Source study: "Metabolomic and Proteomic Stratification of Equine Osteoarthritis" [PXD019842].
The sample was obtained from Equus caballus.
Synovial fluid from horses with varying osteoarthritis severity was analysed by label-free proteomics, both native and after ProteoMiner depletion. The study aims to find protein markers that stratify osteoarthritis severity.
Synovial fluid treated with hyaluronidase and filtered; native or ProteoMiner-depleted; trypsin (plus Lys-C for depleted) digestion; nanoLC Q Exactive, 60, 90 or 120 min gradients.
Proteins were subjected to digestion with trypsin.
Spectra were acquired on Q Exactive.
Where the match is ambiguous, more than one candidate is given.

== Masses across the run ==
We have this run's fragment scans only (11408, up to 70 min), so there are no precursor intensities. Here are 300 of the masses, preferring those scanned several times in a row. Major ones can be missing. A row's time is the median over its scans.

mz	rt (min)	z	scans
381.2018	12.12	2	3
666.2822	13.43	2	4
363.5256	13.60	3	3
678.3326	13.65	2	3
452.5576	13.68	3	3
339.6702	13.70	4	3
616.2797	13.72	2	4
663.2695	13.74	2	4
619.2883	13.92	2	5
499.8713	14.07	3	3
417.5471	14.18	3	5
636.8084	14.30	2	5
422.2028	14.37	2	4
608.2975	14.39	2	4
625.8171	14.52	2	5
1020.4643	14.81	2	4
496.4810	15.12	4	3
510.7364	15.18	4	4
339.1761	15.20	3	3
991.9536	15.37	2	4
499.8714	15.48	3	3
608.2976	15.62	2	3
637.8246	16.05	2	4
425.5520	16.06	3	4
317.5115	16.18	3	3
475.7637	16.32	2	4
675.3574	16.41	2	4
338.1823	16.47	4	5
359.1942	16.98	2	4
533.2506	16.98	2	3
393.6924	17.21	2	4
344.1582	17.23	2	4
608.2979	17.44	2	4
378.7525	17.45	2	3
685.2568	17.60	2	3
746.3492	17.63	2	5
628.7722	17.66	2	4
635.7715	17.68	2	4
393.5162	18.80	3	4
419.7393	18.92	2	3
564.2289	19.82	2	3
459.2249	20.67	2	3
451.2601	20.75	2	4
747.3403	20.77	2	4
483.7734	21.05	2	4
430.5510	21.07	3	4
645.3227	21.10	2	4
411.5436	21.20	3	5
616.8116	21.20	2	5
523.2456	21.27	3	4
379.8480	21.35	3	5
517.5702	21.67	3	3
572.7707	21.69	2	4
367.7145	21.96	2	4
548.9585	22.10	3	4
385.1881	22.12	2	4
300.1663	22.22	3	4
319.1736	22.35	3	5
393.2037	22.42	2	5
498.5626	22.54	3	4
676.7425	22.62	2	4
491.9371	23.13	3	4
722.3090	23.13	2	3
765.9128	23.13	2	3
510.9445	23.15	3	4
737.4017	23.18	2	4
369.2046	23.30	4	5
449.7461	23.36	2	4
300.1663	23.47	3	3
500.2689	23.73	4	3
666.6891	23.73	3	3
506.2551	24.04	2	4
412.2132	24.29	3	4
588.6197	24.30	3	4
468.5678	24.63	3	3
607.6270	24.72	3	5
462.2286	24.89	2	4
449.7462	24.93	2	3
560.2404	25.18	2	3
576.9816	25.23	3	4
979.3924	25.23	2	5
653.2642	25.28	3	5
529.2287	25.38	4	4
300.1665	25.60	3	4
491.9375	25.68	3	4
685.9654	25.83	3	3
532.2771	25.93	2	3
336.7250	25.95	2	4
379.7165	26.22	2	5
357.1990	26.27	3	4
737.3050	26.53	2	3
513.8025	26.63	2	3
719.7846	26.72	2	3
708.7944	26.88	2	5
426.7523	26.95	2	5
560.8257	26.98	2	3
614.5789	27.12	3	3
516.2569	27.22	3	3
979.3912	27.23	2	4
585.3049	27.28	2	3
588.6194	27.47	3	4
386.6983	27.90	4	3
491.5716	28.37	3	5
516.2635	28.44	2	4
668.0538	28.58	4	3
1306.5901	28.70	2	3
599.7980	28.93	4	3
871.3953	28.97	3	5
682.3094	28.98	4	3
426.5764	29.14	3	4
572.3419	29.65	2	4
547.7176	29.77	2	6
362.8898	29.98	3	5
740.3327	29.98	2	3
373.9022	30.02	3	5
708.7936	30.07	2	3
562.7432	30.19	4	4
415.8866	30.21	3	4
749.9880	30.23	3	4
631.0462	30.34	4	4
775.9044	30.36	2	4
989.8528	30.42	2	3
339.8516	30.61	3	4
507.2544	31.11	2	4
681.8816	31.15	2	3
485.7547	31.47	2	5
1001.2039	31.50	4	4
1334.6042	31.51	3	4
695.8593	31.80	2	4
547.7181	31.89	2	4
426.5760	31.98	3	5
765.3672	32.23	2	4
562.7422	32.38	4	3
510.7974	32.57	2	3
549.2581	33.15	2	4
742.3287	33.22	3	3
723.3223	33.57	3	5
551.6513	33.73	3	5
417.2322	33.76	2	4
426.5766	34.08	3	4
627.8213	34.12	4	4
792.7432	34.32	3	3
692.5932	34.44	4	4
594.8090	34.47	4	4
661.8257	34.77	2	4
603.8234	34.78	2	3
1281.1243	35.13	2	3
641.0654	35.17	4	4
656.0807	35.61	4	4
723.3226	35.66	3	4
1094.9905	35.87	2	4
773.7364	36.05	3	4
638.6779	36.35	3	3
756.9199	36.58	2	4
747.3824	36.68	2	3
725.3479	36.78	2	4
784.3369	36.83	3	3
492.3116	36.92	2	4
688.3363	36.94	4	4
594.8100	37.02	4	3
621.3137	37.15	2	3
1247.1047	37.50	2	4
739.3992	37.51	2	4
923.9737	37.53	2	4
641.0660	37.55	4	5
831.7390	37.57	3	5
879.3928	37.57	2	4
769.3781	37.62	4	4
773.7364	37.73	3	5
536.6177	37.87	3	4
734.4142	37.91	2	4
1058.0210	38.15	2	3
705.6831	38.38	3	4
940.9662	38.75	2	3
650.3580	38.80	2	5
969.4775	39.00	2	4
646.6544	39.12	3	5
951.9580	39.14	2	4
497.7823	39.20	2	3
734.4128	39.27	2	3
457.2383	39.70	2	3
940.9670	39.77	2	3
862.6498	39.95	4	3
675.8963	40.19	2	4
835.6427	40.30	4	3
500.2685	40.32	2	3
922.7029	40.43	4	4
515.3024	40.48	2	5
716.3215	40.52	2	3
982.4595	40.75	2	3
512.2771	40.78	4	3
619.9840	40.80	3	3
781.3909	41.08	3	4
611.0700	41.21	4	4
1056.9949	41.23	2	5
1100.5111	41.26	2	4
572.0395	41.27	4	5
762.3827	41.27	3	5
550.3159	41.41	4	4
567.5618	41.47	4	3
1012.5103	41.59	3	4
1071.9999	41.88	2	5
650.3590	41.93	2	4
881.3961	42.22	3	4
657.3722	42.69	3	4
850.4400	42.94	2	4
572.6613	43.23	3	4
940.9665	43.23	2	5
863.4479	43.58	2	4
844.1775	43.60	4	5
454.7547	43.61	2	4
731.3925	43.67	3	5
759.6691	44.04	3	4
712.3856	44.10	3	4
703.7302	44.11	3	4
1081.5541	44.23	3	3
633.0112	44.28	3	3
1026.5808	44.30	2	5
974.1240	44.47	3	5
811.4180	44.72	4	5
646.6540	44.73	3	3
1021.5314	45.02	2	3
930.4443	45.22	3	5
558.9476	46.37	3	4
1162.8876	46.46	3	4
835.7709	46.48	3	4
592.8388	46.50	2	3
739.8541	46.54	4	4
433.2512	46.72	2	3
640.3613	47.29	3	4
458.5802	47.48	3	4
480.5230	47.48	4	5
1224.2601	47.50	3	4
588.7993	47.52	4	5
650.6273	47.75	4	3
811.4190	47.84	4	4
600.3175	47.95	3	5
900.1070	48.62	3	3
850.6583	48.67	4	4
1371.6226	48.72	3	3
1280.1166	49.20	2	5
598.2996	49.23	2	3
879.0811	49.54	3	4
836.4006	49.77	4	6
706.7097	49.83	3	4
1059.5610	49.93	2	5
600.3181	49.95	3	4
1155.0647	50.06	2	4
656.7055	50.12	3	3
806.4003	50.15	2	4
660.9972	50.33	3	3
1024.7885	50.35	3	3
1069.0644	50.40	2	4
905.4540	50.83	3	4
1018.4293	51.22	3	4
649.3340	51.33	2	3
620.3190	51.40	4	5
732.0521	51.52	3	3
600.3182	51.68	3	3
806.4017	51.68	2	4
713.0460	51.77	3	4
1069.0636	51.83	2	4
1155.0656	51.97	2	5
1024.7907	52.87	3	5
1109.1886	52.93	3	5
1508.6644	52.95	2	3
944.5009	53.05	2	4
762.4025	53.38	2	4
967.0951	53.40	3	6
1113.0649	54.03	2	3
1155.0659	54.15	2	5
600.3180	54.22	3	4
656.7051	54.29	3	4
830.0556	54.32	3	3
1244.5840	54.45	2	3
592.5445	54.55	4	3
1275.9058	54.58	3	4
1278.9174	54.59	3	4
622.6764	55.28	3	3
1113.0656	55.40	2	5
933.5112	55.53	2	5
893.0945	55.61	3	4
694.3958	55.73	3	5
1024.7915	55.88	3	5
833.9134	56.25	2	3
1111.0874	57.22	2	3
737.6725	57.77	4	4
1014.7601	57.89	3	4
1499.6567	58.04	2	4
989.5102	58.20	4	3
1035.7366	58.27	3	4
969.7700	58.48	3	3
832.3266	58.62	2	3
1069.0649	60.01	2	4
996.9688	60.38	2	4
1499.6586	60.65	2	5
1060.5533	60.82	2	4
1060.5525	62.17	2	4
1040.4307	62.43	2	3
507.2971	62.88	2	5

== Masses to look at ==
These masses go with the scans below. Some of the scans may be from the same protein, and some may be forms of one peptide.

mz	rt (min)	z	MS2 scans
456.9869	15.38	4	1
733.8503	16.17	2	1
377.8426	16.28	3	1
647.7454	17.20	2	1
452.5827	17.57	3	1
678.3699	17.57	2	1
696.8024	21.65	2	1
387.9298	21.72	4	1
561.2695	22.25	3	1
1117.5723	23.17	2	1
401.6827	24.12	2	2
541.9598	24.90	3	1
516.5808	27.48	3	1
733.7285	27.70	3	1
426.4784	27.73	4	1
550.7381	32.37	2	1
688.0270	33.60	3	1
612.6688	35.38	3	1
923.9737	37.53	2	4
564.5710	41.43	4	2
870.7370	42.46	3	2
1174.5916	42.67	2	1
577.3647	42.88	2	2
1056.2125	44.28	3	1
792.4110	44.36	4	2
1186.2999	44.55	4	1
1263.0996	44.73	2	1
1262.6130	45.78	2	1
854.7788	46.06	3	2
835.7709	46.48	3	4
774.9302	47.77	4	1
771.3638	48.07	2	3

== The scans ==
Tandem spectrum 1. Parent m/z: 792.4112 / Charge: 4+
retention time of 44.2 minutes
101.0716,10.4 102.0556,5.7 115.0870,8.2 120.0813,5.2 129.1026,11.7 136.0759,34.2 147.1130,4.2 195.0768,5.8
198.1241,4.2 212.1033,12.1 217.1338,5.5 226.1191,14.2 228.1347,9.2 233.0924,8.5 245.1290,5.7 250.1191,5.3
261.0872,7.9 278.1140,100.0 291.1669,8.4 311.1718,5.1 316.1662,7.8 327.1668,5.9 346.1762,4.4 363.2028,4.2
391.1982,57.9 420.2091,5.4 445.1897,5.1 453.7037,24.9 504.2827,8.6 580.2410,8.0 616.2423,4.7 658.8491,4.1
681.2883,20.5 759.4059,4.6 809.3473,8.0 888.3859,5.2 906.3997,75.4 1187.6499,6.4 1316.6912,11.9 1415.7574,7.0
Best candidate: YNILPEKEKFPFALEVQTLPQTC[Carbamidomethyl]EGSK, probable
From: Alpha-2-macroglobulin (A2M, F6RI47)
Annotation:
101.0716,Q immonium
102.0556,E immonium
120.0813,F immonium
129.1026,y1-H2O
136.0759,Y immonium
147.1130,y1
198.1241,int(PQ-CO)
217.1338,int(FP-CO)
226.1191,int(PQ)
228.1347,int(NI)
245.1290,int(FP)
250.1191,a2
261.0872,b2-NH3
278.1140,b2
291.1669,y3
316.1662,int(PFA)
327.1668,int(PQT)
363.2028,a3
391.1982,b3
420.2091,y4
445.1897,y8-NH3++
453.7037,y8++
504.2827,b4
580.2410,y5
616.2423,int(PQTC[Carbamidomethyl]E)
681.2883,y6
759.4059,int(PEKEKF)
809.3473,y7
888.3859,y8-H2O
906.3997,y8

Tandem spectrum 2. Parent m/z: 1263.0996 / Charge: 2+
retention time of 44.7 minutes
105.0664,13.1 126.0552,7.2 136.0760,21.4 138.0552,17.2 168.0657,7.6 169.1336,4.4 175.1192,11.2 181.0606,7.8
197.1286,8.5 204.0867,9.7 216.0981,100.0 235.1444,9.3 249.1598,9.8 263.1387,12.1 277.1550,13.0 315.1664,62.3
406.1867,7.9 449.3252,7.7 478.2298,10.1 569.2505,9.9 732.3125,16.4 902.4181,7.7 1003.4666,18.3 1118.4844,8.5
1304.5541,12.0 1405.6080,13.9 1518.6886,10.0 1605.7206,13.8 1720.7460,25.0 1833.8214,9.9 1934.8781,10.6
Best candidate: SQVYLTLN[Deamidated]SLTGEDTAVYYC[Carbamidomethyl]AR, confident
From: Immunoglobulin heavy constant mu (IGHM, A0A5F5PLA4)
Annotation:
136.0760,Y immonium
175.1192,y1
216.0981,b2
235.1444,int(VY-CO)
249.1598,int(YL-CO)
263.1387,int(VY)
277.1550,int(YL)
315.1664,b3
406.1867,y3
478.2298,b4
569.2505,y4
732.3125,y5
902.4181,y7
1003.4666,y8
1118.4844,y9
1304.5541,y11
1405.6080,y12
1518.6886,y13
1605.7206,y14
1720.7460,y15
1833.8214,y16
1934.8781,y17

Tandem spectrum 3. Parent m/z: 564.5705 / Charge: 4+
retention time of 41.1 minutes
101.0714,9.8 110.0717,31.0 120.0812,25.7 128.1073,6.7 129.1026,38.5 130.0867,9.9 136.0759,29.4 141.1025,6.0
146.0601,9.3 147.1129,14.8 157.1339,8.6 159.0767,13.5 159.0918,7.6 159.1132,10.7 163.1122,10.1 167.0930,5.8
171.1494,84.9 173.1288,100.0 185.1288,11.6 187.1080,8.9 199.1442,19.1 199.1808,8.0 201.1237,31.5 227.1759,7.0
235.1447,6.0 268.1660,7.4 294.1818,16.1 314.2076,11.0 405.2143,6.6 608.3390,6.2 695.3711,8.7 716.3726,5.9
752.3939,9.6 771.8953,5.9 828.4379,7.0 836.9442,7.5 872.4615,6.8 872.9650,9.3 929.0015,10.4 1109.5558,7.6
Best candidate: VVSILAIQH[Carbamidomethyl]KDWLSGKEFK, possible; else VVSILAIQHK[Carbamidomethyl]DWLSGKEFK, unlikely
The site of the modification is ambiguous.
From: Immunoglobulin heavy constant mu (IGHM, A0A5F5PLA4), if the peptide is right
Annotation, assuming the first:
101.0714,Q immonium
110.0717,H immonium
120.0812,F immonium
129.1026,y1-H2O
130.0867,y1-NH3
147.1129,y1
157.1339,int(LA-CO)
159.0918,W immonium
159.1132,int(VS-CO)
171.1494,a2
173.1288,int(SI-CO)
185.1288,int(LA)
187.1080,int(VS)
199.1442,b2
199.1808,int(IL-CO)
201.1237,int(SI)
227.1759,int(IL)
268.1660,b3-H2O
294.1818,y2
314.2076,int(SIL)
405.2143,y3-H2O
608.3390,y5
695.3711,y6
716.3726,y11++
771.8953,y12-NH3++
828.4379,y13-NH3++
836.9442,y13++
872.4615,y14++
872.9650,y14++ 13C
929.0015,y15++
1109.5558,y9

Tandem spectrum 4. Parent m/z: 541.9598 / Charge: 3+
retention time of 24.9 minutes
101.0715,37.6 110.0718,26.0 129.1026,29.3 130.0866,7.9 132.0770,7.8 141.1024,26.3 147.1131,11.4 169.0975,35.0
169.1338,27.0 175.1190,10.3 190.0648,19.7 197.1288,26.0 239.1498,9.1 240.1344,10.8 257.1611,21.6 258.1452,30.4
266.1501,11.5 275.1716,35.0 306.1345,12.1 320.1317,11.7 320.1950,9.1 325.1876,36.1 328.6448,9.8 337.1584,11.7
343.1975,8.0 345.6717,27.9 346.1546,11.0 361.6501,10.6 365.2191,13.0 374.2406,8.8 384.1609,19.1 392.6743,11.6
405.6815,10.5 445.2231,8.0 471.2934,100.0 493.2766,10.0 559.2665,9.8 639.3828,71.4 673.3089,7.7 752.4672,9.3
Best candidate: [Carbamidomethyl]-C[Carbamidomethyl]KVNNQALPAPVQK, likely; else C[Carbamidomethyl]K[Carbamidomethyl]VNNQALPAPVQK, unlikely
The site of the modification is ambiguous.
From: a variant or close relative of Immunoglobulin heavy constant mu (IGHM, A0A5F5PLA4), if the peptide is right
Annotation, assuming the first:
101.0715,Q immonium
129.1026,y1-H2O
130.0866,y1-NH3
141.1024,int(PA-CO)
147.1131,y1
169.0975,int(PA)
169.1338,int(PV-CO)
190.0648,a1
197.1288,int(PV)
257.1611,y2-H2O
258.1452,y2-NH3
266.1501,int(PAP)
275.1716,y2
320.1950,y6++
325.1876,int(PVQ)
328.6448,b5-NH3++
337.1584,b5++
346.1546,b2
365.2191,int(PAPV)
374.2406,y3
392.6743,b6-NH3++
445.2231,b3
471.2934,y4
493.2766,int(PAPVQ)
559.2665,b4
639.3828,y6
673.3089,b5
752.4672,y7

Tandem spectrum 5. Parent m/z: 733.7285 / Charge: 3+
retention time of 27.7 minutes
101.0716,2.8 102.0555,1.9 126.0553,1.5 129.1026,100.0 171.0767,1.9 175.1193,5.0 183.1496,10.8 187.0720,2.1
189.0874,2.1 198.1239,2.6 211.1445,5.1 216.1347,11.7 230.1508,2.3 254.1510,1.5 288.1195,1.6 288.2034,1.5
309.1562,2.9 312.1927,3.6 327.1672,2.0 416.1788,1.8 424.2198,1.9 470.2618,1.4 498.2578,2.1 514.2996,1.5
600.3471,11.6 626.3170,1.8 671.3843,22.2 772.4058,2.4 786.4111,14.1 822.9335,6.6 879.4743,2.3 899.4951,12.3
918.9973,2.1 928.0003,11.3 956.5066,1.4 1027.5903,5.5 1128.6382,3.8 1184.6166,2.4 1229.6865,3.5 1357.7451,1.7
Best candidate: ESKPLTGEQTTKLDAPTNLR, confident
From: Fibronectin (FN1, Q28377)
Annotation:
101.0716,Q immonium
102.0555,a1
175.1193,y1
183.1496,int(PL-CO)
187.0720,int(GE)
189.0874,a2
198.1239,int(SK-H2O)
211.1445,int(PL)
216.1347,int(SK)
230.1508,int(TK)
288.1195,int(TGE)
288.2034,y2
312.1927,int(PLT)
327.1672,b3-H2O
416.1788,int(TGEQ)
424.2198,b4-H2O
498.2578,int(PLTGE)
514.2996,y9++
600.3471,y5
626.3170,int(PLTGEQ)
671.3843,y6
772.4058,y14++
786.4111,y7
822.9335,y15++
879.4743,y16++
899.4951,y8
918.9973,y17-H2O++
928.0003,y17++
1027.5903,y9
1128.6382,y10
1229.6865,y11
1357.7451,y12

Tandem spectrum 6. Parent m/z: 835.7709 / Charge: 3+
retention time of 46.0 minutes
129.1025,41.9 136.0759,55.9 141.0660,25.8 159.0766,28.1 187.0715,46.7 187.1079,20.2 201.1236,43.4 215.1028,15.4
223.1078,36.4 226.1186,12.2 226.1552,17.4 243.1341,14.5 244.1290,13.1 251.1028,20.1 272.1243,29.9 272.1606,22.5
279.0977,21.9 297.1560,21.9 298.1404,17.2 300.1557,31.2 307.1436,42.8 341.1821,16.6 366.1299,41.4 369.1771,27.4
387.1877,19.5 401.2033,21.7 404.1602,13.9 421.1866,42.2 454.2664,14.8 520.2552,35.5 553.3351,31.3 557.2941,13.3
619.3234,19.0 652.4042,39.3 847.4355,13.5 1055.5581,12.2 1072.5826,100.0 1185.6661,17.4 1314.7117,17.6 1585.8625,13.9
Best candidate: ADLSYDVGVSALEIPKDIVVNC[Carbamidomethyl]K, confident
From: Histidine-rich glycoprotein (hrg, A0A915VF08)
Annotation:
129.1025,y1-H2O
136.0759,Y immonium
159.0766,a2
187.0715,b2
187.1079,int(VS)
201.1236,int(LS)
215.1028,int(DV)
223.1078,int(SY-CO)
226.1552,int(PK)
243.1341,int(LE)
244.1290,int(KD)
251.1028,int(SY)
272.1243,int(DVG)
272.1606,a3
279.0977,int(YD)
300.1557,b3
307.1436,y2
341.1821,int(PKD)
366.1299,int(SYD)
369.1771,b4-H2O
387.1877,b4
401.2033,int(SALE)
404.1602,y3-NH3
421.1866,y3
454.2664,int(IPKD)
520.2552,y4
553.3351,int(PKDIV)
619.3234,y5
652.4042,int(PKDIVV)
847.4355,y7
1055.5581,y9-NH3
1072.5826,y9
1185.6661,y10
1314.7117,y11
1585.8625,y14

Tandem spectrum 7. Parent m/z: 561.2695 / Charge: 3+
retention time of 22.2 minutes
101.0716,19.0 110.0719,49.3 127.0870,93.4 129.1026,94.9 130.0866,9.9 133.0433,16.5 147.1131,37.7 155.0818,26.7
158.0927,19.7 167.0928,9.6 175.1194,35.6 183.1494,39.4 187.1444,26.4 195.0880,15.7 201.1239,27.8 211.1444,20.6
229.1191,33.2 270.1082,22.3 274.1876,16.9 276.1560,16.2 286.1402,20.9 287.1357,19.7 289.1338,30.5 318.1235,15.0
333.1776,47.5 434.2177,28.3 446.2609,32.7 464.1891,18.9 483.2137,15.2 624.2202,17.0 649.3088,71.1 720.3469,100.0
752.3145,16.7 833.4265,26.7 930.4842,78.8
Best candidate: GPDGHC[Carbamidomethyl]KPLASQVC[Carbamidomethyl]R, confident
From: Coagulation factor XII (F12, F7DGR1)
Annotation:
101.0716,Q immonium
110.0719,H immonium
127.0870,a2
133.0433,C(cam) immonium
155.0818,b2
158.0927,y1-NH3
167.0928,int(GH-CO)
175.1194,y1
183.1494,int(PL-CO)
195.0880,int(GH)
211.1444,int(PL)
270.1082,b3
287.1357,int(ASQ)
289.1338,int(C[Carbamidomethyl]K)
318.1235,y2-NH3
434.2177,y3
464.1891,b5
483.2137,int(GHC[Carbamidomethyl]K)
624.2202,b6
649.3088,y5
720.3469,y6
752.3145,b7
833.4265,y7
930.4842,y8

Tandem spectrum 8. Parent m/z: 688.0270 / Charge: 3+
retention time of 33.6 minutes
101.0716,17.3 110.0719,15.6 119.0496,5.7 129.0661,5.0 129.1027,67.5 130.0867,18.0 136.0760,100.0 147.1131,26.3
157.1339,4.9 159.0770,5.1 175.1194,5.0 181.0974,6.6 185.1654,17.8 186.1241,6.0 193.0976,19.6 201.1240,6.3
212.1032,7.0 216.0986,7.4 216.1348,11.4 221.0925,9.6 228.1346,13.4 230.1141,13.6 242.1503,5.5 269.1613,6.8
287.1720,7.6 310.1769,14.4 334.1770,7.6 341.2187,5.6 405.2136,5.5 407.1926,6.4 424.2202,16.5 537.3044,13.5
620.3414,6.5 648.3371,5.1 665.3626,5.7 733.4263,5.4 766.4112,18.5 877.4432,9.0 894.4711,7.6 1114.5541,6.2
Best candidate: SKAIGYLNTGYQTQLNYK, confident
From: Alpha-2-macroglobulin (A2M, F6RI47)
Annotation:
101.0716,Q immonium
129.1027,y1-H2O
130.0867,y1-NH3
136.0760,Y immonium
147.1131,y1
159.0770,int(TG)
193.0976,int(GY-CO)
212.1032,int(QT-H2O)
216.0986,int(NT)
216.1348,b2
221.0925,int(GY)
228.1346,int(LN)
230.1141,int(QT)
242.1503,int(QL)
269.1613,b3-H2O
287.1720,b3
310.1769,y2
334.1770,int(IGY)
405.2136,int(AIGY)
407.1926,y3-NH3
424.2202,y3
537.3044,y4
620.3414,b6
648.3371,y5-NH3
665.3626,y5
733.4263,b7
766.4112,y6
877.4432,y7-NH3
894.4711,y7
1114.5541,y9

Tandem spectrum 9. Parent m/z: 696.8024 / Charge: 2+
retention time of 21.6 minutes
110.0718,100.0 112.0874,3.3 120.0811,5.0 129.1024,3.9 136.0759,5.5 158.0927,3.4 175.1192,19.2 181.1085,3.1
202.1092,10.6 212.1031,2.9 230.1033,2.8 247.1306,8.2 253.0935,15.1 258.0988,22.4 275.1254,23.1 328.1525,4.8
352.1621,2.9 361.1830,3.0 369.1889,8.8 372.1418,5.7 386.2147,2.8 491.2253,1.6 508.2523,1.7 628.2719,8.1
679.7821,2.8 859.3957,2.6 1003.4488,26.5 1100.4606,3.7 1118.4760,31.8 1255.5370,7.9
Best candidate: HHDGSYSTFGER, confident
From: Alpha-2-macroglobulin (A2M, F6RI47)
Annotation:
110.0718,H immonium
112.0874,R-NH3 immonium
120.0811,F immonium
136.0759,Y immonium
158.0927,y1-NH3
175.1192,y1
247.1306,a2
253.0935,int(HD)
275.1254,b2
361.1830,y3
372.1418,b3-H2O
491.2253,y4-NH3
508.2523,y4
628.2719,y11++
859.3957,y7
1003.4488,y9
1100.4606,y10-H2O
1118.4760,y10
1255.5370,y11

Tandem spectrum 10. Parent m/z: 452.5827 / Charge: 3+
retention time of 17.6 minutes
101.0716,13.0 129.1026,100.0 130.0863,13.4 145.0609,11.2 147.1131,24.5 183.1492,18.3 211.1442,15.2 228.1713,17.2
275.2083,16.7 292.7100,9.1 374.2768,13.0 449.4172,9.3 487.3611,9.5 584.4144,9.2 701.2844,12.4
Best candidate: DGQERDAPIVKK, confident
From: Fibronectin (FN1, Q28377)
Annotation:
101.0716,Q immonium
129.1026,y1-H2O
130.0863,y1-NH3
145.0609,a2
147.1131,y1
183.1492,int(PI-CO)
211.1442,int(PI)
228.1713,int(VK)
275.2083,y2
292.7100,y5++
374.2768,y3
487.3611,y4
584.4144,y5
701.2844,b6

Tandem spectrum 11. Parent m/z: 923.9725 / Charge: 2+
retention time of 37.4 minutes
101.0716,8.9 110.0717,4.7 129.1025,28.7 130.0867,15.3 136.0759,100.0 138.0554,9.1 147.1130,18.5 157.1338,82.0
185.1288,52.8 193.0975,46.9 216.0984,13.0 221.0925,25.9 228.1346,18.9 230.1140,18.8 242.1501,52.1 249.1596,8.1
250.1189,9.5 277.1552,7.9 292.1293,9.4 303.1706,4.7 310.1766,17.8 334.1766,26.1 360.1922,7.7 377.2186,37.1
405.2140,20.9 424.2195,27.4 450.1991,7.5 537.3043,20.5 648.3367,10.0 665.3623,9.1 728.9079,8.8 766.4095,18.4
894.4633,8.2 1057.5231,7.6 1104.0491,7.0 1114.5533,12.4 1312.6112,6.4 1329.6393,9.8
Against scan 8, this peptide measures about 215.13 Da lighter. The peaks in common include scan 8's y1, y2, y3, y4, y5, y6, y7 and y9. Shifted by that mass: that scan's b6 to 405.2140 (b4 here).
Best candidate: AIGYLNTGYQTQLNYK, confident
From: Alpha-2-macroglobulin (A2M, F6RI47)
Annotation:
101.0716,Q immonium
129.1025,y1-H2O
130.0867,y1-NH3
136.0759,Y immonium
147.1130,y1
157.1338,a2
185.1288,b2
193.0975,int(GY-CO)
216.0984,int(NT)
221.0925,int(GY)
228.1346,int(LN)
230.1140,int(QT)
242.1501,b3
249.1596,int(YL-CO)
277.1552,int(YL)
292.1293,int(YQ)
310.1766,y2
334.1766,int(IGY)
377.2186,a4
405.2140,b4
424.2195,y3
450.1991,int(TGYQ)
537.3043,y4
648.3367,y5-NH3
665.3623,y5
766.4095,y6
894.4633,y7
1057.5231,y8
1114.5533,y9
1312.6112,y11-NH3
1329.6393,y11

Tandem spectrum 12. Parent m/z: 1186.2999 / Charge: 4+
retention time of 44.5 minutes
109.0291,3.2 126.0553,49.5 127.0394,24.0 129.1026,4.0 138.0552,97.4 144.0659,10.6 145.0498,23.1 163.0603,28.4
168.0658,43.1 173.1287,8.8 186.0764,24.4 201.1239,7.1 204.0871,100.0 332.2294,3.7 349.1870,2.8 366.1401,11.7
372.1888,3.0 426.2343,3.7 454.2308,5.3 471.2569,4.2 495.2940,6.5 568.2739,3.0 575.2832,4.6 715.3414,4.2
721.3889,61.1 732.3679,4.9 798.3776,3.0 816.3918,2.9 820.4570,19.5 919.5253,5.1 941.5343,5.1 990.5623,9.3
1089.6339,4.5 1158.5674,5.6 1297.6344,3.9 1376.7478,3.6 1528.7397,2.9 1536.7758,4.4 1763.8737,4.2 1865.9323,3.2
Best candidate: unidentified

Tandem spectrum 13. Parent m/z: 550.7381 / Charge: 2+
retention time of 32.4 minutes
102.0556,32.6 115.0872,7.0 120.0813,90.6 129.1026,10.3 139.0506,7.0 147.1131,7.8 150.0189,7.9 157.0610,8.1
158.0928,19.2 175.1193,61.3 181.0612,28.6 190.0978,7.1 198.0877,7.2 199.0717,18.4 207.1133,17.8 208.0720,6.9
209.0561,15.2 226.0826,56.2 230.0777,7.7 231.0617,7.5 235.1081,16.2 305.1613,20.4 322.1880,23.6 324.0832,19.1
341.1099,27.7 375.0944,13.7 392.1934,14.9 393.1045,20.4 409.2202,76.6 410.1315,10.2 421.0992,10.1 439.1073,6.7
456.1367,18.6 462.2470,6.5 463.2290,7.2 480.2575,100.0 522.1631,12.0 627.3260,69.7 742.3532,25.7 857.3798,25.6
Best candidate: ENDDFASFR, confident
From: Histidine-rich glycoprotein (hrg, A0A915VF08)
Annotation:
102.0556,a1
120.0813,F immonium
158.0928,y1-NH3
175.1193,y1
207.1133,int(SF-CO)
226.0826,b2-H2O
230.0777,int(ND)
231.0617,int(DD)
235.1081,int(SF)
305.1613,y2-NH3
322.1880,y2
341.1099,b3-H2O
392.1934,y3-NH3
409.2202,y3
456.1367,b4-H2O
462.2470,y4-H2O
463.2290,y4-NH3
480.2575,y4
627.3260,y5
742.3532,y6
857.3798,y7

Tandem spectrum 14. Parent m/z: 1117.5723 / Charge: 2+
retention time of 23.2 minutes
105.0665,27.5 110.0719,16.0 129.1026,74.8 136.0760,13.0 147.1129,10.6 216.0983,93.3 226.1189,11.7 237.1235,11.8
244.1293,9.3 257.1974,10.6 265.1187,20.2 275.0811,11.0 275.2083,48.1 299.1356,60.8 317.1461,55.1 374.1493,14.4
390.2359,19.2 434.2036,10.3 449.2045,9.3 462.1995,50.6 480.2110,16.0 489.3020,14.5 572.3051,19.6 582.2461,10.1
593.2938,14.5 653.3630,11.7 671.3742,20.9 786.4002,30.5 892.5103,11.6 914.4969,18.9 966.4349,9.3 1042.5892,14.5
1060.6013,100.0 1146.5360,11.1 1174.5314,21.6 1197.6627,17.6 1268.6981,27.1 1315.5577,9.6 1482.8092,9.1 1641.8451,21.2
Best candidate: SQTYIC[Carbamidomethyl]NVAHPASSTKVDKK, confident
From: Immunoglobulin heavy constant mu (IGHM, A0A5F5PLA4)
Annotation:
110.0719,H immonium
129.1026,y1-H2O
136.0760,Y immonium
147.1129,y1
216.0983,b2
237.1235,int(TY-CO)
244.1293,int(DK)
257.1974,y2-H2O
265.1187,int(TY)
275.0811,int(C[Carbamidomethyl]N)
275.2083,y2
299.1356,b3-H2O
317.1461,b3
374.1493,int(C[Carbamidomethyl]NV)
390.2359,y3
462.1995,b4-H2O
480.2110,b4
489.3020,y4
572.3051,int(PASSTK)
593.2938,b5
892.5103,y8
966.4349,b8
1042.5892,y10-H2O
1060.6013,y10
1146.5360,a10
1174.5314,b10
1197.6627,y11
1268.6981,y12
1641.8451,y15

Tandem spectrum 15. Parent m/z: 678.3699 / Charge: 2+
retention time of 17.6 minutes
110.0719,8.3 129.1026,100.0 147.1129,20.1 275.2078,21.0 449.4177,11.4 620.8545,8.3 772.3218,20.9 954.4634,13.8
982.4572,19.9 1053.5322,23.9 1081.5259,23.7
Best candidate: DGQERDAPIVKK, probable
From: Fibronectin (FN1, Q28377)
Annotation:
129.1026,y1-H2O
147.1129,y1
275.2078,y2
620.8545,y11++
772.3218,b7
954.4634,a9
982.4572,b9
1053.5322,a10
1081.5259,b10

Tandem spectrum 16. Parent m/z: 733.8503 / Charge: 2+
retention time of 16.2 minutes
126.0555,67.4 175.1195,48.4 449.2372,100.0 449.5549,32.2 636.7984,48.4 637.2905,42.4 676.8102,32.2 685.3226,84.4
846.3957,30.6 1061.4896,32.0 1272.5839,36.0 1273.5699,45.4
Best candidate: PPPNSQGPQDHHR, confident
From: Histidine-rich glycoprotein (hrg, A0A915VF08)
Annotation:
175.1195,y1
449.2372,y3
636.7984,y11++
676.8102,y12-NH3++
685.3226,y12++
846.3957,y7
1061.4896,y9
1272.5839,y11

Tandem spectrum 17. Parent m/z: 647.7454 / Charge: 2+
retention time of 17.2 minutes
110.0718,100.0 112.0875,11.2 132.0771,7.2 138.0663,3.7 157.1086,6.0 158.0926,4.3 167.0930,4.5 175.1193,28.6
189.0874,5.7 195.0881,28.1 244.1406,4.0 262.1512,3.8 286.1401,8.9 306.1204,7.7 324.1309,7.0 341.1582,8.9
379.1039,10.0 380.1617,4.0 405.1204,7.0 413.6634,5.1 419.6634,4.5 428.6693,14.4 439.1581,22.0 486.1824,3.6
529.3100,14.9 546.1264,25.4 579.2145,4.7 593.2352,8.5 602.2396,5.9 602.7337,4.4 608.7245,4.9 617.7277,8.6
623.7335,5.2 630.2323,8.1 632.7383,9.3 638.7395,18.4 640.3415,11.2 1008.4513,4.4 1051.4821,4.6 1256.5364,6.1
Best candidate: no confident match

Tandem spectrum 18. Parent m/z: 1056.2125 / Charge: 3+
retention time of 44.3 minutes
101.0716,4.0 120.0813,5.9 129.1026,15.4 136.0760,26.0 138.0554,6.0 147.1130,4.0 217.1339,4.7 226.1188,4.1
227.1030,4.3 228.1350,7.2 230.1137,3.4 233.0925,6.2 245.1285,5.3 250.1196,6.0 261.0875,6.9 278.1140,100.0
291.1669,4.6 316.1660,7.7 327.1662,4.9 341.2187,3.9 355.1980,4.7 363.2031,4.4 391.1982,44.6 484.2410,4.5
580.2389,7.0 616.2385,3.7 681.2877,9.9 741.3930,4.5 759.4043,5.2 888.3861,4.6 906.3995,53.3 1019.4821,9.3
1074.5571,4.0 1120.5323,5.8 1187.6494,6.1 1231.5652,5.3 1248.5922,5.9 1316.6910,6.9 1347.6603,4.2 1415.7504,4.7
Same neutral mass as scan 1, in a different charge state and at about the same time. Recurring here: that scan's b2, b3, y1, y3, y5, y6 and y8.
Best candidate: YNILPEKEKFPFALEVQTLPQTC[Carbamidomethyl]EGSK, probable
From: Alpha-2-macroglobulin (A2M, F6RI47)
Annotation:
101.0716,Q immonium
120.0813,F immonium
129.1026,y1-H2O
136.0760,Y immonium
147.1130,y1
217.1339,int(FP-CO)
226.1188,int(PQ)
227.1030,int(PE)
228.1350,int(NI)
230.1137,int(QT)
245.1285,int(FP)
250.1196,a2
261.0875,b2-NH3
278.1140,b2
291.1669,y3
316.1660,int(PFA)
327.1662,int(PQT)
341.2187,int(NIL)
355.1980,int(PEK)
363.2031,a3
391.1982,b3
484.2410,int(PEKE)
580.2389,y5
616.2385,int(PQTC[Carbamidomethyl]E)
681.2877,y6
759.4043,int(PEKEKF)
888.3861,y8-H2O
906.3995,y8
1019.4821,y9
1120.5323,y10
1231.5652,y11-NH3
1248.5922,y11
1347.6603,y12

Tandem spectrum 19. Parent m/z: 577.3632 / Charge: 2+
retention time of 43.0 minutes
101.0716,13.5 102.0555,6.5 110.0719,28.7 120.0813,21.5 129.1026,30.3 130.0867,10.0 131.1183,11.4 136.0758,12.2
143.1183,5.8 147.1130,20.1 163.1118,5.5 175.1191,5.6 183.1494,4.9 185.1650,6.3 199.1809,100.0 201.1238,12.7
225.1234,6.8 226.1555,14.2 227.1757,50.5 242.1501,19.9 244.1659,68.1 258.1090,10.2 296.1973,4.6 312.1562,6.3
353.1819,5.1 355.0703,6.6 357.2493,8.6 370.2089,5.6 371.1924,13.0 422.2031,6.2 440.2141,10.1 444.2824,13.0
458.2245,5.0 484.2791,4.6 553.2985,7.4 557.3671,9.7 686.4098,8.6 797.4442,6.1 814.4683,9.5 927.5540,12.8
Best candidate: LLLQQ[Deamidated]ISLPK, confident
From: Alpha-2-macroglobulin (A2M, F6RI47)
Annotation:
101.0716,Q immonium
129.1026,y1-H2O
130.0867,y1-NH3
147.1130,y1
199.1809,a2
201.1238,int(IS)
226.1555,y2-H2O
227.1757,b2
242.1501,int(LQ)
244.1659,y2
258.1090,int(QQ[Deamidated])
357.2493,y3
371.1924,int(LQQ[Deamidated])
444.2824,y4
458.2245,int(QQ[Deamidated]IS)
484.2791,int(LLQQ[Deamidated])
557.3671,y5
686.4098,y6
797.4442,y7-NH3
814.4683,y7
927.5540,y8

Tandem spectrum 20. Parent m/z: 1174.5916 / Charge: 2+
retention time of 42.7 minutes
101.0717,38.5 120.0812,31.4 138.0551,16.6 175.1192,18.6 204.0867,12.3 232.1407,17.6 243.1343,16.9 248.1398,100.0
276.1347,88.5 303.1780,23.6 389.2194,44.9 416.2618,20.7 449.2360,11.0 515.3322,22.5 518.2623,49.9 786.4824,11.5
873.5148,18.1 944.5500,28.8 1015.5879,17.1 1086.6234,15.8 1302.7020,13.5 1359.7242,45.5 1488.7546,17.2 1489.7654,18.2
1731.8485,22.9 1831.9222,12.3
Best candidate: [Carbamidomethyl]-AFLEVNEEGSEAAASTAVVIAGR, likely
From: Antithrombin-III (SERPINC1, A0A9L0S3J2), if the peptide is right
Annotation:
101.0717,a1
120.0812,F immonium
175.1192,y1
232.1407,y2
243.1343,int(LE)
248.1398,a2
276.1347,b2
303.1780,y3
389.2194,b3
416.2618,y4
515.3322,y5
518.2623,b4
786.4824,y8
873.5148,y9
944.5500,y10
1015.5879,y11
1086.6234,y12
1302.7020,y14
1359.7242,y15
1488.7546,y16
1489.7654,y16 13C
1731.8485,y18

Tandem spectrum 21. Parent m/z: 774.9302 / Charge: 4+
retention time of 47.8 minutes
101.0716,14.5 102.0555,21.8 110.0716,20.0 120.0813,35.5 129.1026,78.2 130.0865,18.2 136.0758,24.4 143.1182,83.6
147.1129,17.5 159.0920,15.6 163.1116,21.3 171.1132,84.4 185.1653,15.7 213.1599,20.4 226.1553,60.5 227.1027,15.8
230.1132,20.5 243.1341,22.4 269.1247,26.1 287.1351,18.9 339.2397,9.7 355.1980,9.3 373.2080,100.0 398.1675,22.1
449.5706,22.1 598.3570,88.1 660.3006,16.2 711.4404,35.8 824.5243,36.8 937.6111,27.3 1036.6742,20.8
Best candidate: VAEGTQVIELPFKGDDITM[Oxidation]VLILPKPEK, probable
From: Antithrombin-III (SERPINC1, A0A9L0S3J2)
Annotation:
101.0716,Q immonium
102.0555,E immonium
120.0813,F immonium
129.1026,y1-H2O
130.0865,y1-NH3
143.1182,a2
147.1129,y1
171.1132,b2
185.1653,int(VI-CO)
213.1599,int(VI)
226.1553,int(PK)
227.1027,int(PE)
230.1132,int(TQ)
243.1341,int(IE)
269.1247,int(GTQ-H2O)
287.1351,int(GTQ)
339.2397,int(LPK)
355.1980,y3-H2O
373.2080,y3
598.3570,y5
660.3006,int(PFKGDD)
711.4404,y6
824.5243,y7
937.6111,y8
1036.6742,y9

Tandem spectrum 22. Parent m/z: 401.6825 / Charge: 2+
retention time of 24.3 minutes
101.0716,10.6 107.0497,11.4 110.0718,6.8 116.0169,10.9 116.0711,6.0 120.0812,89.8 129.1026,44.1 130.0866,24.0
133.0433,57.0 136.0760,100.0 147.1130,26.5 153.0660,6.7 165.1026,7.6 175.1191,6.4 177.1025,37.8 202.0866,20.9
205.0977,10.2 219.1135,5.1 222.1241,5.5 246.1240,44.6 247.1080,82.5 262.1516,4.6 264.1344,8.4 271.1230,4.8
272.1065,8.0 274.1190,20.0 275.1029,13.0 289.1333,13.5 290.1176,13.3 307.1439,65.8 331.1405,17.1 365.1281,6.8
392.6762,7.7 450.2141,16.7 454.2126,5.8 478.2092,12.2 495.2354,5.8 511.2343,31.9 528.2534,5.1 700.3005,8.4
Best candidate: unknown

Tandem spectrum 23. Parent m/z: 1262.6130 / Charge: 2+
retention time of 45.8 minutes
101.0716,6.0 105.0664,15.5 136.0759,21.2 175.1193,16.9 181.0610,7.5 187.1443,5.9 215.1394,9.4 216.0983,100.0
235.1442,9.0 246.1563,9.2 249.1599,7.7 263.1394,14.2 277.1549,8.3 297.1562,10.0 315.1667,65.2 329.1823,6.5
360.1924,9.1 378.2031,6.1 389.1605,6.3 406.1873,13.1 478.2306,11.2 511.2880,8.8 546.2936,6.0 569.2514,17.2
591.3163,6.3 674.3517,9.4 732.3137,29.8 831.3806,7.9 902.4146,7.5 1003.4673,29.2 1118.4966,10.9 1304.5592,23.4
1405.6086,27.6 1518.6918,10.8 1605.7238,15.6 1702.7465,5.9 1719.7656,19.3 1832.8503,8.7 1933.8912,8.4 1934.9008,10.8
Against scan 2, the neutral mass is about 0.97 Da lighter. Recurring here: scan 2's y5, y7, y8, y9, y11, y12, y13 and y14. Moved by the same mass: that scan's y15 to 1719.7656, y16 to 1832.8503, y17 to 1933.8912.
Best candidate: SQVYLTLNSLTGEDTAVYYC[Carbamidomethyl]AR, confident
From: Immunoglobulin heavy constant mu (IGHM, A0A5F5PLA4)
Annotation:
101.0716,Q immonium
136.0759,Y immonium
175.1193,y1
187.1443,int(LT-CO)
215.1394,int(LT)
216.0983,b2
235.1442,int(VY-CO)
246.1563,y2
249.1599,int(YL-CO)
263.1394,int(VY)
277.1549,int(YL)
297.1562,b3-H2O
315.1667,b3
329.1823,int(TLN)
360.1924,int(YLT-H2O)
378.2031,int(YLT)
389.1605,y3-NH3
406.1873,y3
478.2306,b4
569.2514,y4
591.3163,b5
674.3517,b6-H2O
732.3137,y5
831.3806,y6
902.4146,y7
1003.4673,y8
1118.4966,y9
1304.5592,y11
1405.6086,y12
1518.6918,y13
1605.7238,y14
1702.7465,y15-NH3
1719.7656,y15
1832.8503,y16
1933.8912,y17
1934.9008,y17 13C

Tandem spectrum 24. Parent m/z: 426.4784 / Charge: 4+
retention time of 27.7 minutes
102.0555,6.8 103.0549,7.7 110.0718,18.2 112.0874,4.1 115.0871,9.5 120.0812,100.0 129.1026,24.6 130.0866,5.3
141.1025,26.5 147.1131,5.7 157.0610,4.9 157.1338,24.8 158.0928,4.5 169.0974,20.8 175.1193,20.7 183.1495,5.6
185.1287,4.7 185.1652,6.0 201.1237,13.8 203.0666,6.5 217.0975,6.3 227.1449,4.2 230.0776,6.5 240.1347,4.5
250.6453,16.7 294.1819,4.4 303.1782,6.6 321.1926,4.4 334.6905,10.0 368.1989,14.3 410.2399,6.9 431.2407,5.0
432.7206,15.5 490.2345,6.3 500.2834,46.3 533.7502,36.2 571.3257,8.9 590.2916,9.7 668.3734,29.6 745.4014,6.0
Best candidate: QKVAPLSDEFREGAR, confident
From: Apolipoprotein A-I (APOA1, A0A3Q2KK07)
Annotation:
102.0555,E immonium
112.0874,R-NH3 immonium
120.0812,F immonium
158.0928,y1-NH3
175.1193,y1
240.1347,b2-NH3
303.1782,y3
368.1989,y6++
410.2399,b4-NH3
432.7206,y7++
490.2345,y8++
533.7502,y9++
590.2916,y10++

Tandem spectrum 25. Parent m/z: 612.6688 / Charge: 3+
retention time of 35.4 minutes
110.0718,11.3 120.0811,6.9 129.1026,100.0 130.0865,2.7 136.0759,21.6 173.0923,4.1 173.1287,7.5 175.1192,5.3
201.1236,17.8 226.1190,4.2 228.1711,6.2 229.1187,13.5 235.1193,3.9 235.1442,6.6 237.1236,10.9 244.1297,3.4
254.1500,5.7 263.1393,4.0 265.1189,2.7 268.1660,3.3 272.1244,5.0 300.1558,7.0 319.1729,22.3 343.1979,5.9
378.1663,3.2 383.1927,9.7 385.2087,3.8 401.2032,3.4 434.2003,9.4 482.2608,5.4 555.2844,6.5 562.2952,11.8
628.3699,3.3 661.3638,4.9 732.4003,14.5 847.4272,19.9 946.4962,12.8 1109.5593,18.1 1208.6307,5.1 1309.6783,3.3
Best candidate: VKDLATVYVDAVKDSGR, confident
From: Apolipoprotein A-I (APOA1, A0A9L0RR06)
Annotation:
136.0759,Y immonium
173.0923,int(AT)
173.1287,int(TV-CO)
175.1192,y1
201.1236,int(TV)
228.1711,b2
229.1187,int(DL)
235.1442,int(VY-CO)
244.1297,int(KD)
263.1393,int(VY)
300.1558,int(DLA)
319.1729,y3
343.1979,b3
378.1663,int(YVD)
385.2087,int(VDAV)
401.2032,int(DLAT)
434.2003,y4
555.2844,y10++
562.2952,y5
628.3699,b6
661.3638,y6
732.4003,y7
847.4272,y8
946.4962,y9
1109.5593,y10
1208.6307,y11
1309.6783,y12

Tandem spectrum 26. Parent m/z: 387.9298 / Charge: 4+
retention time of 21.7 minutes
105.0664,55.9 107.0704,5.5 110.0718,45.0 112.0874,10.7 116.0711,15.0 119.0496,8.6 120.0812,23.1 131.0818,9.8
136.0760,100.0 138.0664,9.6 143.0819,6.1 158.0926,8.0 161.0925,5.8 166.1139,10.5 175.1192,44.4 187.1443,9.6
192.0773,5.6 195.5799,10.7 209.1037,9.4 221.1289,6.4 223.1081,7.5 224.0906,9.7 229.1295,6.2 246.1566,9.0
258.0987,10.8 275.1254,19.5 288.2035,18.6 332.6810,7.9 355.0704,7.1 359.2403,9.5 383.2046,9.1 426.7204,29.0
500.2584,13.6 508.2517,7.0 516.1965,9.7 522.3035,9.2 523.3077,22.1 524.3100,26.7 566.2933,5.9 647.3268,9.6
Best candidate: HHDGSYSTFGERR, confident
From: Alpha-2-macroglobulin (A2M, F6RI47)
Annotation:
110.0718,H immonium
112.0874,R-NH3 immonium
120.0812,F immonium
136.0760,Y immonium
138.0664,b2++
158.0926,y1-NH3
166.1139,y2++
175.1192,y1
195.5799,b3++
224.0906,b4++
275.1254,b2
332.6810,y5++
383.2046,y6++
426.7204,y7++
500.2584,y4-NH3
508.2517,y8++
516.1965,b5-H2O
647.3268,y5-NH3

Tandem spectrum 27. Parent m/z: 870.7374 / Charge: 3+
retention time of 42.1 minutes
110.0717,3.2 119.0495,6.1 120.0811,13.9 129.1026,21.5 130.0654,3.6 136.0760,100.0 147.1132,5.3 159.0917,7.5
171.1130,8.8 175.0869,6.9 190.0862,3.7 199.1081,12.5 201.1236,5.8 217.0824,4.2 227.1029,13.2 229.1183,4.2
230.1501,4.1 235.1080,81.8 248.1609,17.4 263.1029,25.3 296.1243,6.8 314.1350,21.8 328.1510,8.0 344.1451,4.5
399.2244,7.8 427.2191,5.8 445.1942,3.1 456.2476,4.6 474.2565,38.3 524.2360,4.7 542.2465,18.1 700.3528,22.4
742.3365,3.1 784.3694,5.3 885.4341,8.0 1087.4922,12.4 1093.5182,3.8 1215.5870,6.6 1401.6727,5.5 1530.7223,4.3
Best candidate: DFYPTDIDIEWKSN[Deamidated]GQPEPETK, probable
From: a variant or close relative of Immunoglobulin heavy constant mu (IGHM, A0A5F5PLA4)
Annotation:
120.0811,F immonium
129.1026,y1-H2O
136.0760,Y immonium
147.1132,y1
159.0917,W immonium
171.1130,int(PT-CO)
199.1081,int(PT)
217.0824,int(TD)
227.1029,int(PE)
229.1183,y4-NH3++
230.1501,y2-H2O
235.1080,a2
248.1609,y2
263.1029,b2
296.1243,int(PTD-H2O)
314.1350,int(PTD)
328.1510,int(PET)
344.1451,int(DID)
427.2191,int(PTDI)
445.1942,int(TDID)
456.2476,y4-H2O
474.2565,y4
542.2465,int(PTDID)
700.3528,y6
885.4341,y8
1087.4922,y10
1215.5870,y11
1401.6727,y12
1530.7223,y13

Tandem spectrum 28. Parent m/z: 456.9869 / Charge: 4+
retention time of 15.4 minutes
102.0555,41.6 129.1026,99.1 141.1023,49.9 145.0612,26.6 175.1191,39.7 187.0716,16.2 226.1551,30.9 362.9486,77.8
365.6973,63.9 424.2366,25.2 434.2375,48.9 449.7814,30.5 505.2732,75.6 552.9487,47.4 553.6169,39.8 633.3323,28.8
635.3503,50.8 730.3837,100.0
Best candidate: APSGENPKEGKPQAGTTR, probable
From: Insulin-like growth factor-binding protein 6 (IGFBP6, A0A9L0RQ35)
Annotation:
102.0555,E immonium
141.1023,a2
145.0612,int(SG)
175.1191,y1
187.0716,int(GE)
226.1551,int(PK)
365.6973,y7++
434.2375,y4
505.2732,y5
552.9487,y16+++
633.3323,y6
635.3503,y12++
730.3837,y7

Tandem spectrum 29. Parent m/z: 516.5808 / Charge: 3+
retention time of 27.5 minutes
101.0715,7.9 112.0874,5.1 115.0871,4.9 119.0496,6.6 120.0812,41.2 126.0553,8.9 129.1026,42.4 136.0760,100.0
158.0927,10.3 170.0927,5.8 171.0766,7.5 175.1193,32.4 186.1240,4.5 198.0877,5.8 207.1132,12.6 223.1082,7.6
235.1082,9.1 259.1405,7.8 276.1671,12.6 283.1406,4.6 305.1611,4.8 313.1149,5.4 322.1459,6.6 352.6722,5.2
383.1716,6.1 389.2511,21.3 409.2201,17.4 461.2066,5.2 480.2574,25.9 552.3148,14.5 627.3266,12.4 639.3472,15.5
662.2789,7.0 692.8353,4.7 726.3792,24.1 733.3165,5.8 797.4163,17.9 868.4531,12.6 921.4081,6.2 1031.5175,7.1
Against scan 13, the neutral mass is about 447.26 Da heavier. Shared peaks include scan 13's y1, y3, y4 and y5.
Best candidate: YKRENDDFASFR, probable
From: Histidine-rich glycoprotein (hrg, A0A915VF08)
Annotation:
112.0874,R-NH3 immonium
120.0812,F immonium
136.0760,Y immonium
158.0927,y1-NH3
175.1193,y1
207.1132,int(SF-CO)
235.1082,int(SF)
305.1611,y2-NH3
409.2201,y3
461.2066,b7++
480.2574,y4
627.3266,y5
692.8353,y11++
921.4081,b7

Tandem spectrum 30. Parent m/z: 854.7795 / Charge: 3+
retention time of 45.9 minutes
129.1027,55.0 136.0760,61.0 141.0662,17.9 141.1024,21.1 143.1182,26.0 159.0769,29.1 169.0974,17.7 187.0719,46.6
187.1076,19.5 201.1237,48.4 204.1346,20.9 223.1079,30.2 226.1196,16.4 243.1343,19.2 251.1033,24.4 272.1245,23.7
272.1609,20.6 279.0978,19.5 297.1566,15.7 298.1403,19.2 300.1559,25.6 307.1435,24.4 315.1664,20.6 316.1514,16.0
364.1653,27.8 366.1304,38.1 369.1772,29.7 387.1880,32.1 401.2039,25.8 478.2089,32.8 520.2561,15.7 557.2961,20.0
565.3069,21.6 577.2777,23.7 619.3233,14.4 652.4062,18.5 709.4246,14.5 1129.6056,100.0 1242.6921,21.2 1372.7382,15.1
Best candidate: ADLSYDVGVSALEIPKDIVVNC[Carbamidomethyl]K[Carbamidomethyl], unlikely; else ADLSYDVGVSALEIPK[Carbamidomethyl]DIVVNC[Carbamidomethyl]K, unlikely; else ADLSYDVGVSALEIPKD[Carbamidomethyl]IVVNC[Carbamidomethyl]K, unlikely
The site of the modification is ambiguous.
From: Histidine-rich glycoprotein (hrg, A0A915VF08), if the peptide is right
Annotation, assuming the first:
136.0760,Y immonium
159.0769,a2
187.0719,b2
187.1076,y1-NH3
201.1237,int(LS)
204.1346,y1
223.1079,int(SY-CO)
243.1343,int(LE)
251.1033,int(SY)
272.1245,int(DVG)
272.1609,a3
279.0978,int(YD)
298.1403,int(DLS-H2O)
300.1559,b3
315.1664,int(GVSA)
316.1514,int(DLS)
364.1653,y2
366.1304,int(SYD)
369.1772,b4-H2O
387.1880,b4
401.2039,int(SALE)
478.2089,y3
565.3069,y9++
577.2777,y4
652.4062,int(PKDIVV)
1129.6056,y9
1242.6921,y10

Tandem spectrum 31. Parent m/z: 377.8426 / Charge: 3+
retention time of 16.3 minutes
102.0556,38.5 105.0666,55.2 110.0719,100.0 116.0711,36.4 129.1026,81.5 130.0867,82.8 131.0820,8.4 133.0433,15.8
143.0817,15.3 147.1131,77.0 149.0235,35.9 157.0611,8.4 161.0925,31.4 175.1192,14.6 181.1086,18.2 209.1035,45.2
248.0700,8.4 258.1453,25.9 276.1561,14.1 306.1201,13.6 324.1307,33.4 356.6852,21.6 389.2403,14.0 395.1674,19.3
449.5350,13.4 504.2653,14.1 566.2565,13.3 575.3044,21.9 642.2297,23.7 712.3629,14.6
Best candidate: TSC[Carbamidomethyl]AHADLEK, confident
From: Complement C5 (C5, A0A9L0RMF3)
Annotation:
102.0556,E immonium
110.0719,H immonium
129.1026,y1-H2O
130.0867,y1-NH3
133.0433,C(cam) immonium
147.1131,y1
161.0925,a2
181.1086,int(AH-CO)
209.1035,int(AH)
248.0700,int(SC[Carbamidomethyl])
258.1453,y2-H2O
276.1561,y2
324.1307,int(HAD)
356.6852,y6++
389.2403,y3
395.1674,int(AHAD)
504.2653,y4
566.2565,prec++
575.3044,y5
712.3629,y6

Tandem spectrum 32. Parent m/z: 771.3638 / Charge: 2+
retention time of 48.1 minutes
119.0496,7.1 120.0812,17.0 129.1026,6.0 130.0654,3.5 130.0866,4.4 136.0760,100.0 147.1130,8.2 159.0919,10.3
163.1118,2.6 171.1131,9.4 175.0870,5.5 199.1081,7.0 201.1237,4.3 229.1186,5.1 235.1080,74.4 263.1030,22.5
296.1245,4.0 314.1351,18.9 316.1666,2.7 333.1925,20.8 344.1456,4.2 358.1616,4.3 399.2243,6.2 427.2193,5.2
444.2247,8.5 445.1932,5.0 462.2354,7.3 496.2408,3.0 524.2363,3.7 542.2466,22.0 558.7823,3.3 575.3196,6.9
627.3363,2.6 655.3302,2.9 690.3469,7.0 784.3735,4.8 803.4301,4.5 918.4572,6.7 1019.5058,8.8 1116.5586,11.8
Against scan 27, this peptide measures about 1068.48 Da lighter. The peaks in common include that scan's b2 and y1. Shifted by that mass: that scan's y12 to 333.1925 (y2 here), y13 to 462.2354 (y3 here).
Best candidate: DFYPTDIDIEWK, confident
From: Immunoglobulin heavy constant mu (IGHM, A0A5F5PLA4)
Annotation:
120.0812,F immonium
129.1026,y1-H2O
130.0866,y1-NH3
136.0760,Y immonium
147.1130,y1
159.0919,W immonium
171.1131,int(PT-CO)
199.1081,int(PT)
201.1237,int(DI-CO)
229.1186,int(DI)
235.1080,a2
263.1030,b2
296.1245,int(PTD-H2O)
314.1351,int(PTD)
316.1666,y2-NH3
333.1925,y2
344.1456,int(DID)
358.1616,int(DIE)
427.2193,int(PTDI)
444.2247,y3-H2O
445.1932,int(TDID)
462.2354,y3
542.2466,int(PTDID)
558.7823,y9++
575.3196,y4
655.3302,int(PTDIDI)
690.3469,y5
803.4301,y6
918.4572,y7
1019.5058,y8
1116.5586,y9

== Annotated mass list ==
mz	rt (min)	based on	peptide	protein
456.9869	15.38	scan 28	APSGENPKEGKPQAGTTR	IGFBP6
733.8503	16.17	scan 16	PPPNSQGPQDHHR	hrg
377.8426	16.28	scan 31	TSC[Carbamidomethyl]AHADLEK	Complement C5 (A0A9L0RMF3)
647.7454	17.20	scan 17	not assigned	-
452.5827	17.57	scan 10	DGQERDAPIVKK	FN1
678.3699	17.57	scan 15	DGQERDAPIVKK	FN1
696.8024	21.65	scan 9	HHDGSYSTFGER	A2M
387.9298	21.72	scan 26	HHDGSYSTFGERR	A2M
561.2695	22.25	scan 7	GPDGHC[Carbamidomethyl]KPLASQVC[Carbamidomethyl]R	F12
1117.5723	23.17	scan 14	SQTYIC[Carbamidomethyl]NVAHPASSTKVDKK	IGHM
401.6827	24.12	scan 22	not assigned	-
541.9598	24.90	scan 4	[Carbamidomethyl]-C[Carbamidomethyl]KVNNQALPAPVQK (uncertain)	a variant or close relative of IGHM, if the peptide is right
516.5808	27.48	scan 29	YKRENDDFASFR	hrg
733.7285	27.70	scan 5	ESKPLTGEQTTKLDAPTNLR	FN1
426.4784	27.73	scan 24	QKVAPLSDEFREGAR	APOA1
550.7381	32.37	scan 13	ENDDFASFR	hrg
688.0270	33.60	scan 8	SKAIGYLNTGYQTQLNYK	A2M
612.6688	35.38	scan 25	VKDLATVYVDAVKDSGR	APOA1
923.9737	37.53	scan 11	AIGYLNTGYQTQLNYK	A2M
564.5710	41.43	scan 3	VVSILAIQH[Carbamidomethyl]KDWLSGKEFK (uncertain)	IGHM, if the peptide is right
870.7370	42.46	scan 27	DFYPTDIDIEWKSN[Deamidated]GQPEPETK	a variant or close relative of IGHM
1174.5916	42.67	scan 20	[Carbamidomethyl]-AFLEVNEEGSEAAASTAVVIAGR (uncertain)	SERPINC1, if the peptide is right
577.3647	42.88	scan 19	LLLQQ[Deamidated]ISLPK	A2M
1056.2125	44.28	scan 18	YNILPEKEKFPFALEVQTLPQTC[Carbamidomethyl]EGSK	A2M
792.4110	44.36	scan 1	YNILPEKEKFPFALEVQTLPQTC[Carbamidomethyl]EGSK	A2M
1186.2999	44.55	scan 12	not assigned	-
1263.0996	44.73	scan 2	SQVYLTLN[Deamidated]SLTGEDTAVYYC[Carbamidomethyl]AR	IGHM
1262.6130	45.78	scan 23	SQVYLTLNSLTGEDTAVYYC[Carbamidomethyl]AR	IGHM
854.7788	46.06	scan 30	ADLSYDVGVSALEIPKDIVVNC[Carbamidomethyl]K[Carbamidomethyl] (only a guess)	hrg, if the peptide is right
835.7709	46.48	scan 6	ADLSYDVGVSALEIPKDIVVNC[Carbamidomethyl]K	hrg
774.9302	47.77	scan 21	VAEGTQVIELPFKGDDITM[Oxidation]VLILPKPEK	SERPINC1
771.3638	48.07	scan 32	DFYPTDIDIEWK	IGHM

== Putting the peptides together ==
- Scans 1, 8, 9, 11, 18, 19 and 26: 6 peptides of Alpha-2-macroglobulin (A2M, F6RI47). These scans cover residues 1005-1035, 1300-1309 and 1332-1358 of its 1476 residues.
- Scans 2, 14, 23, 27 and 32: 4 peptides of Immunoglobulin heavy constant mu (IGHM, A0A5F5PLA4) or of its close relatives. Scans 3 and 4 may belong here too.
- Scans 5, 10 and 15: 2 peptides of Fibronectin (FN1, Q28377). These scans cover residues 985-1004 and 1158-1169 of its 2477 residues.
- Scans 6, 13, 16 and 29: 4 peptides of Histidine-rich glycoprotein (hrg, A0A915VF08). These scans cover residues 168-179, 223-245 and 400-412 of its 509 residues. Scan 30 may belong here too.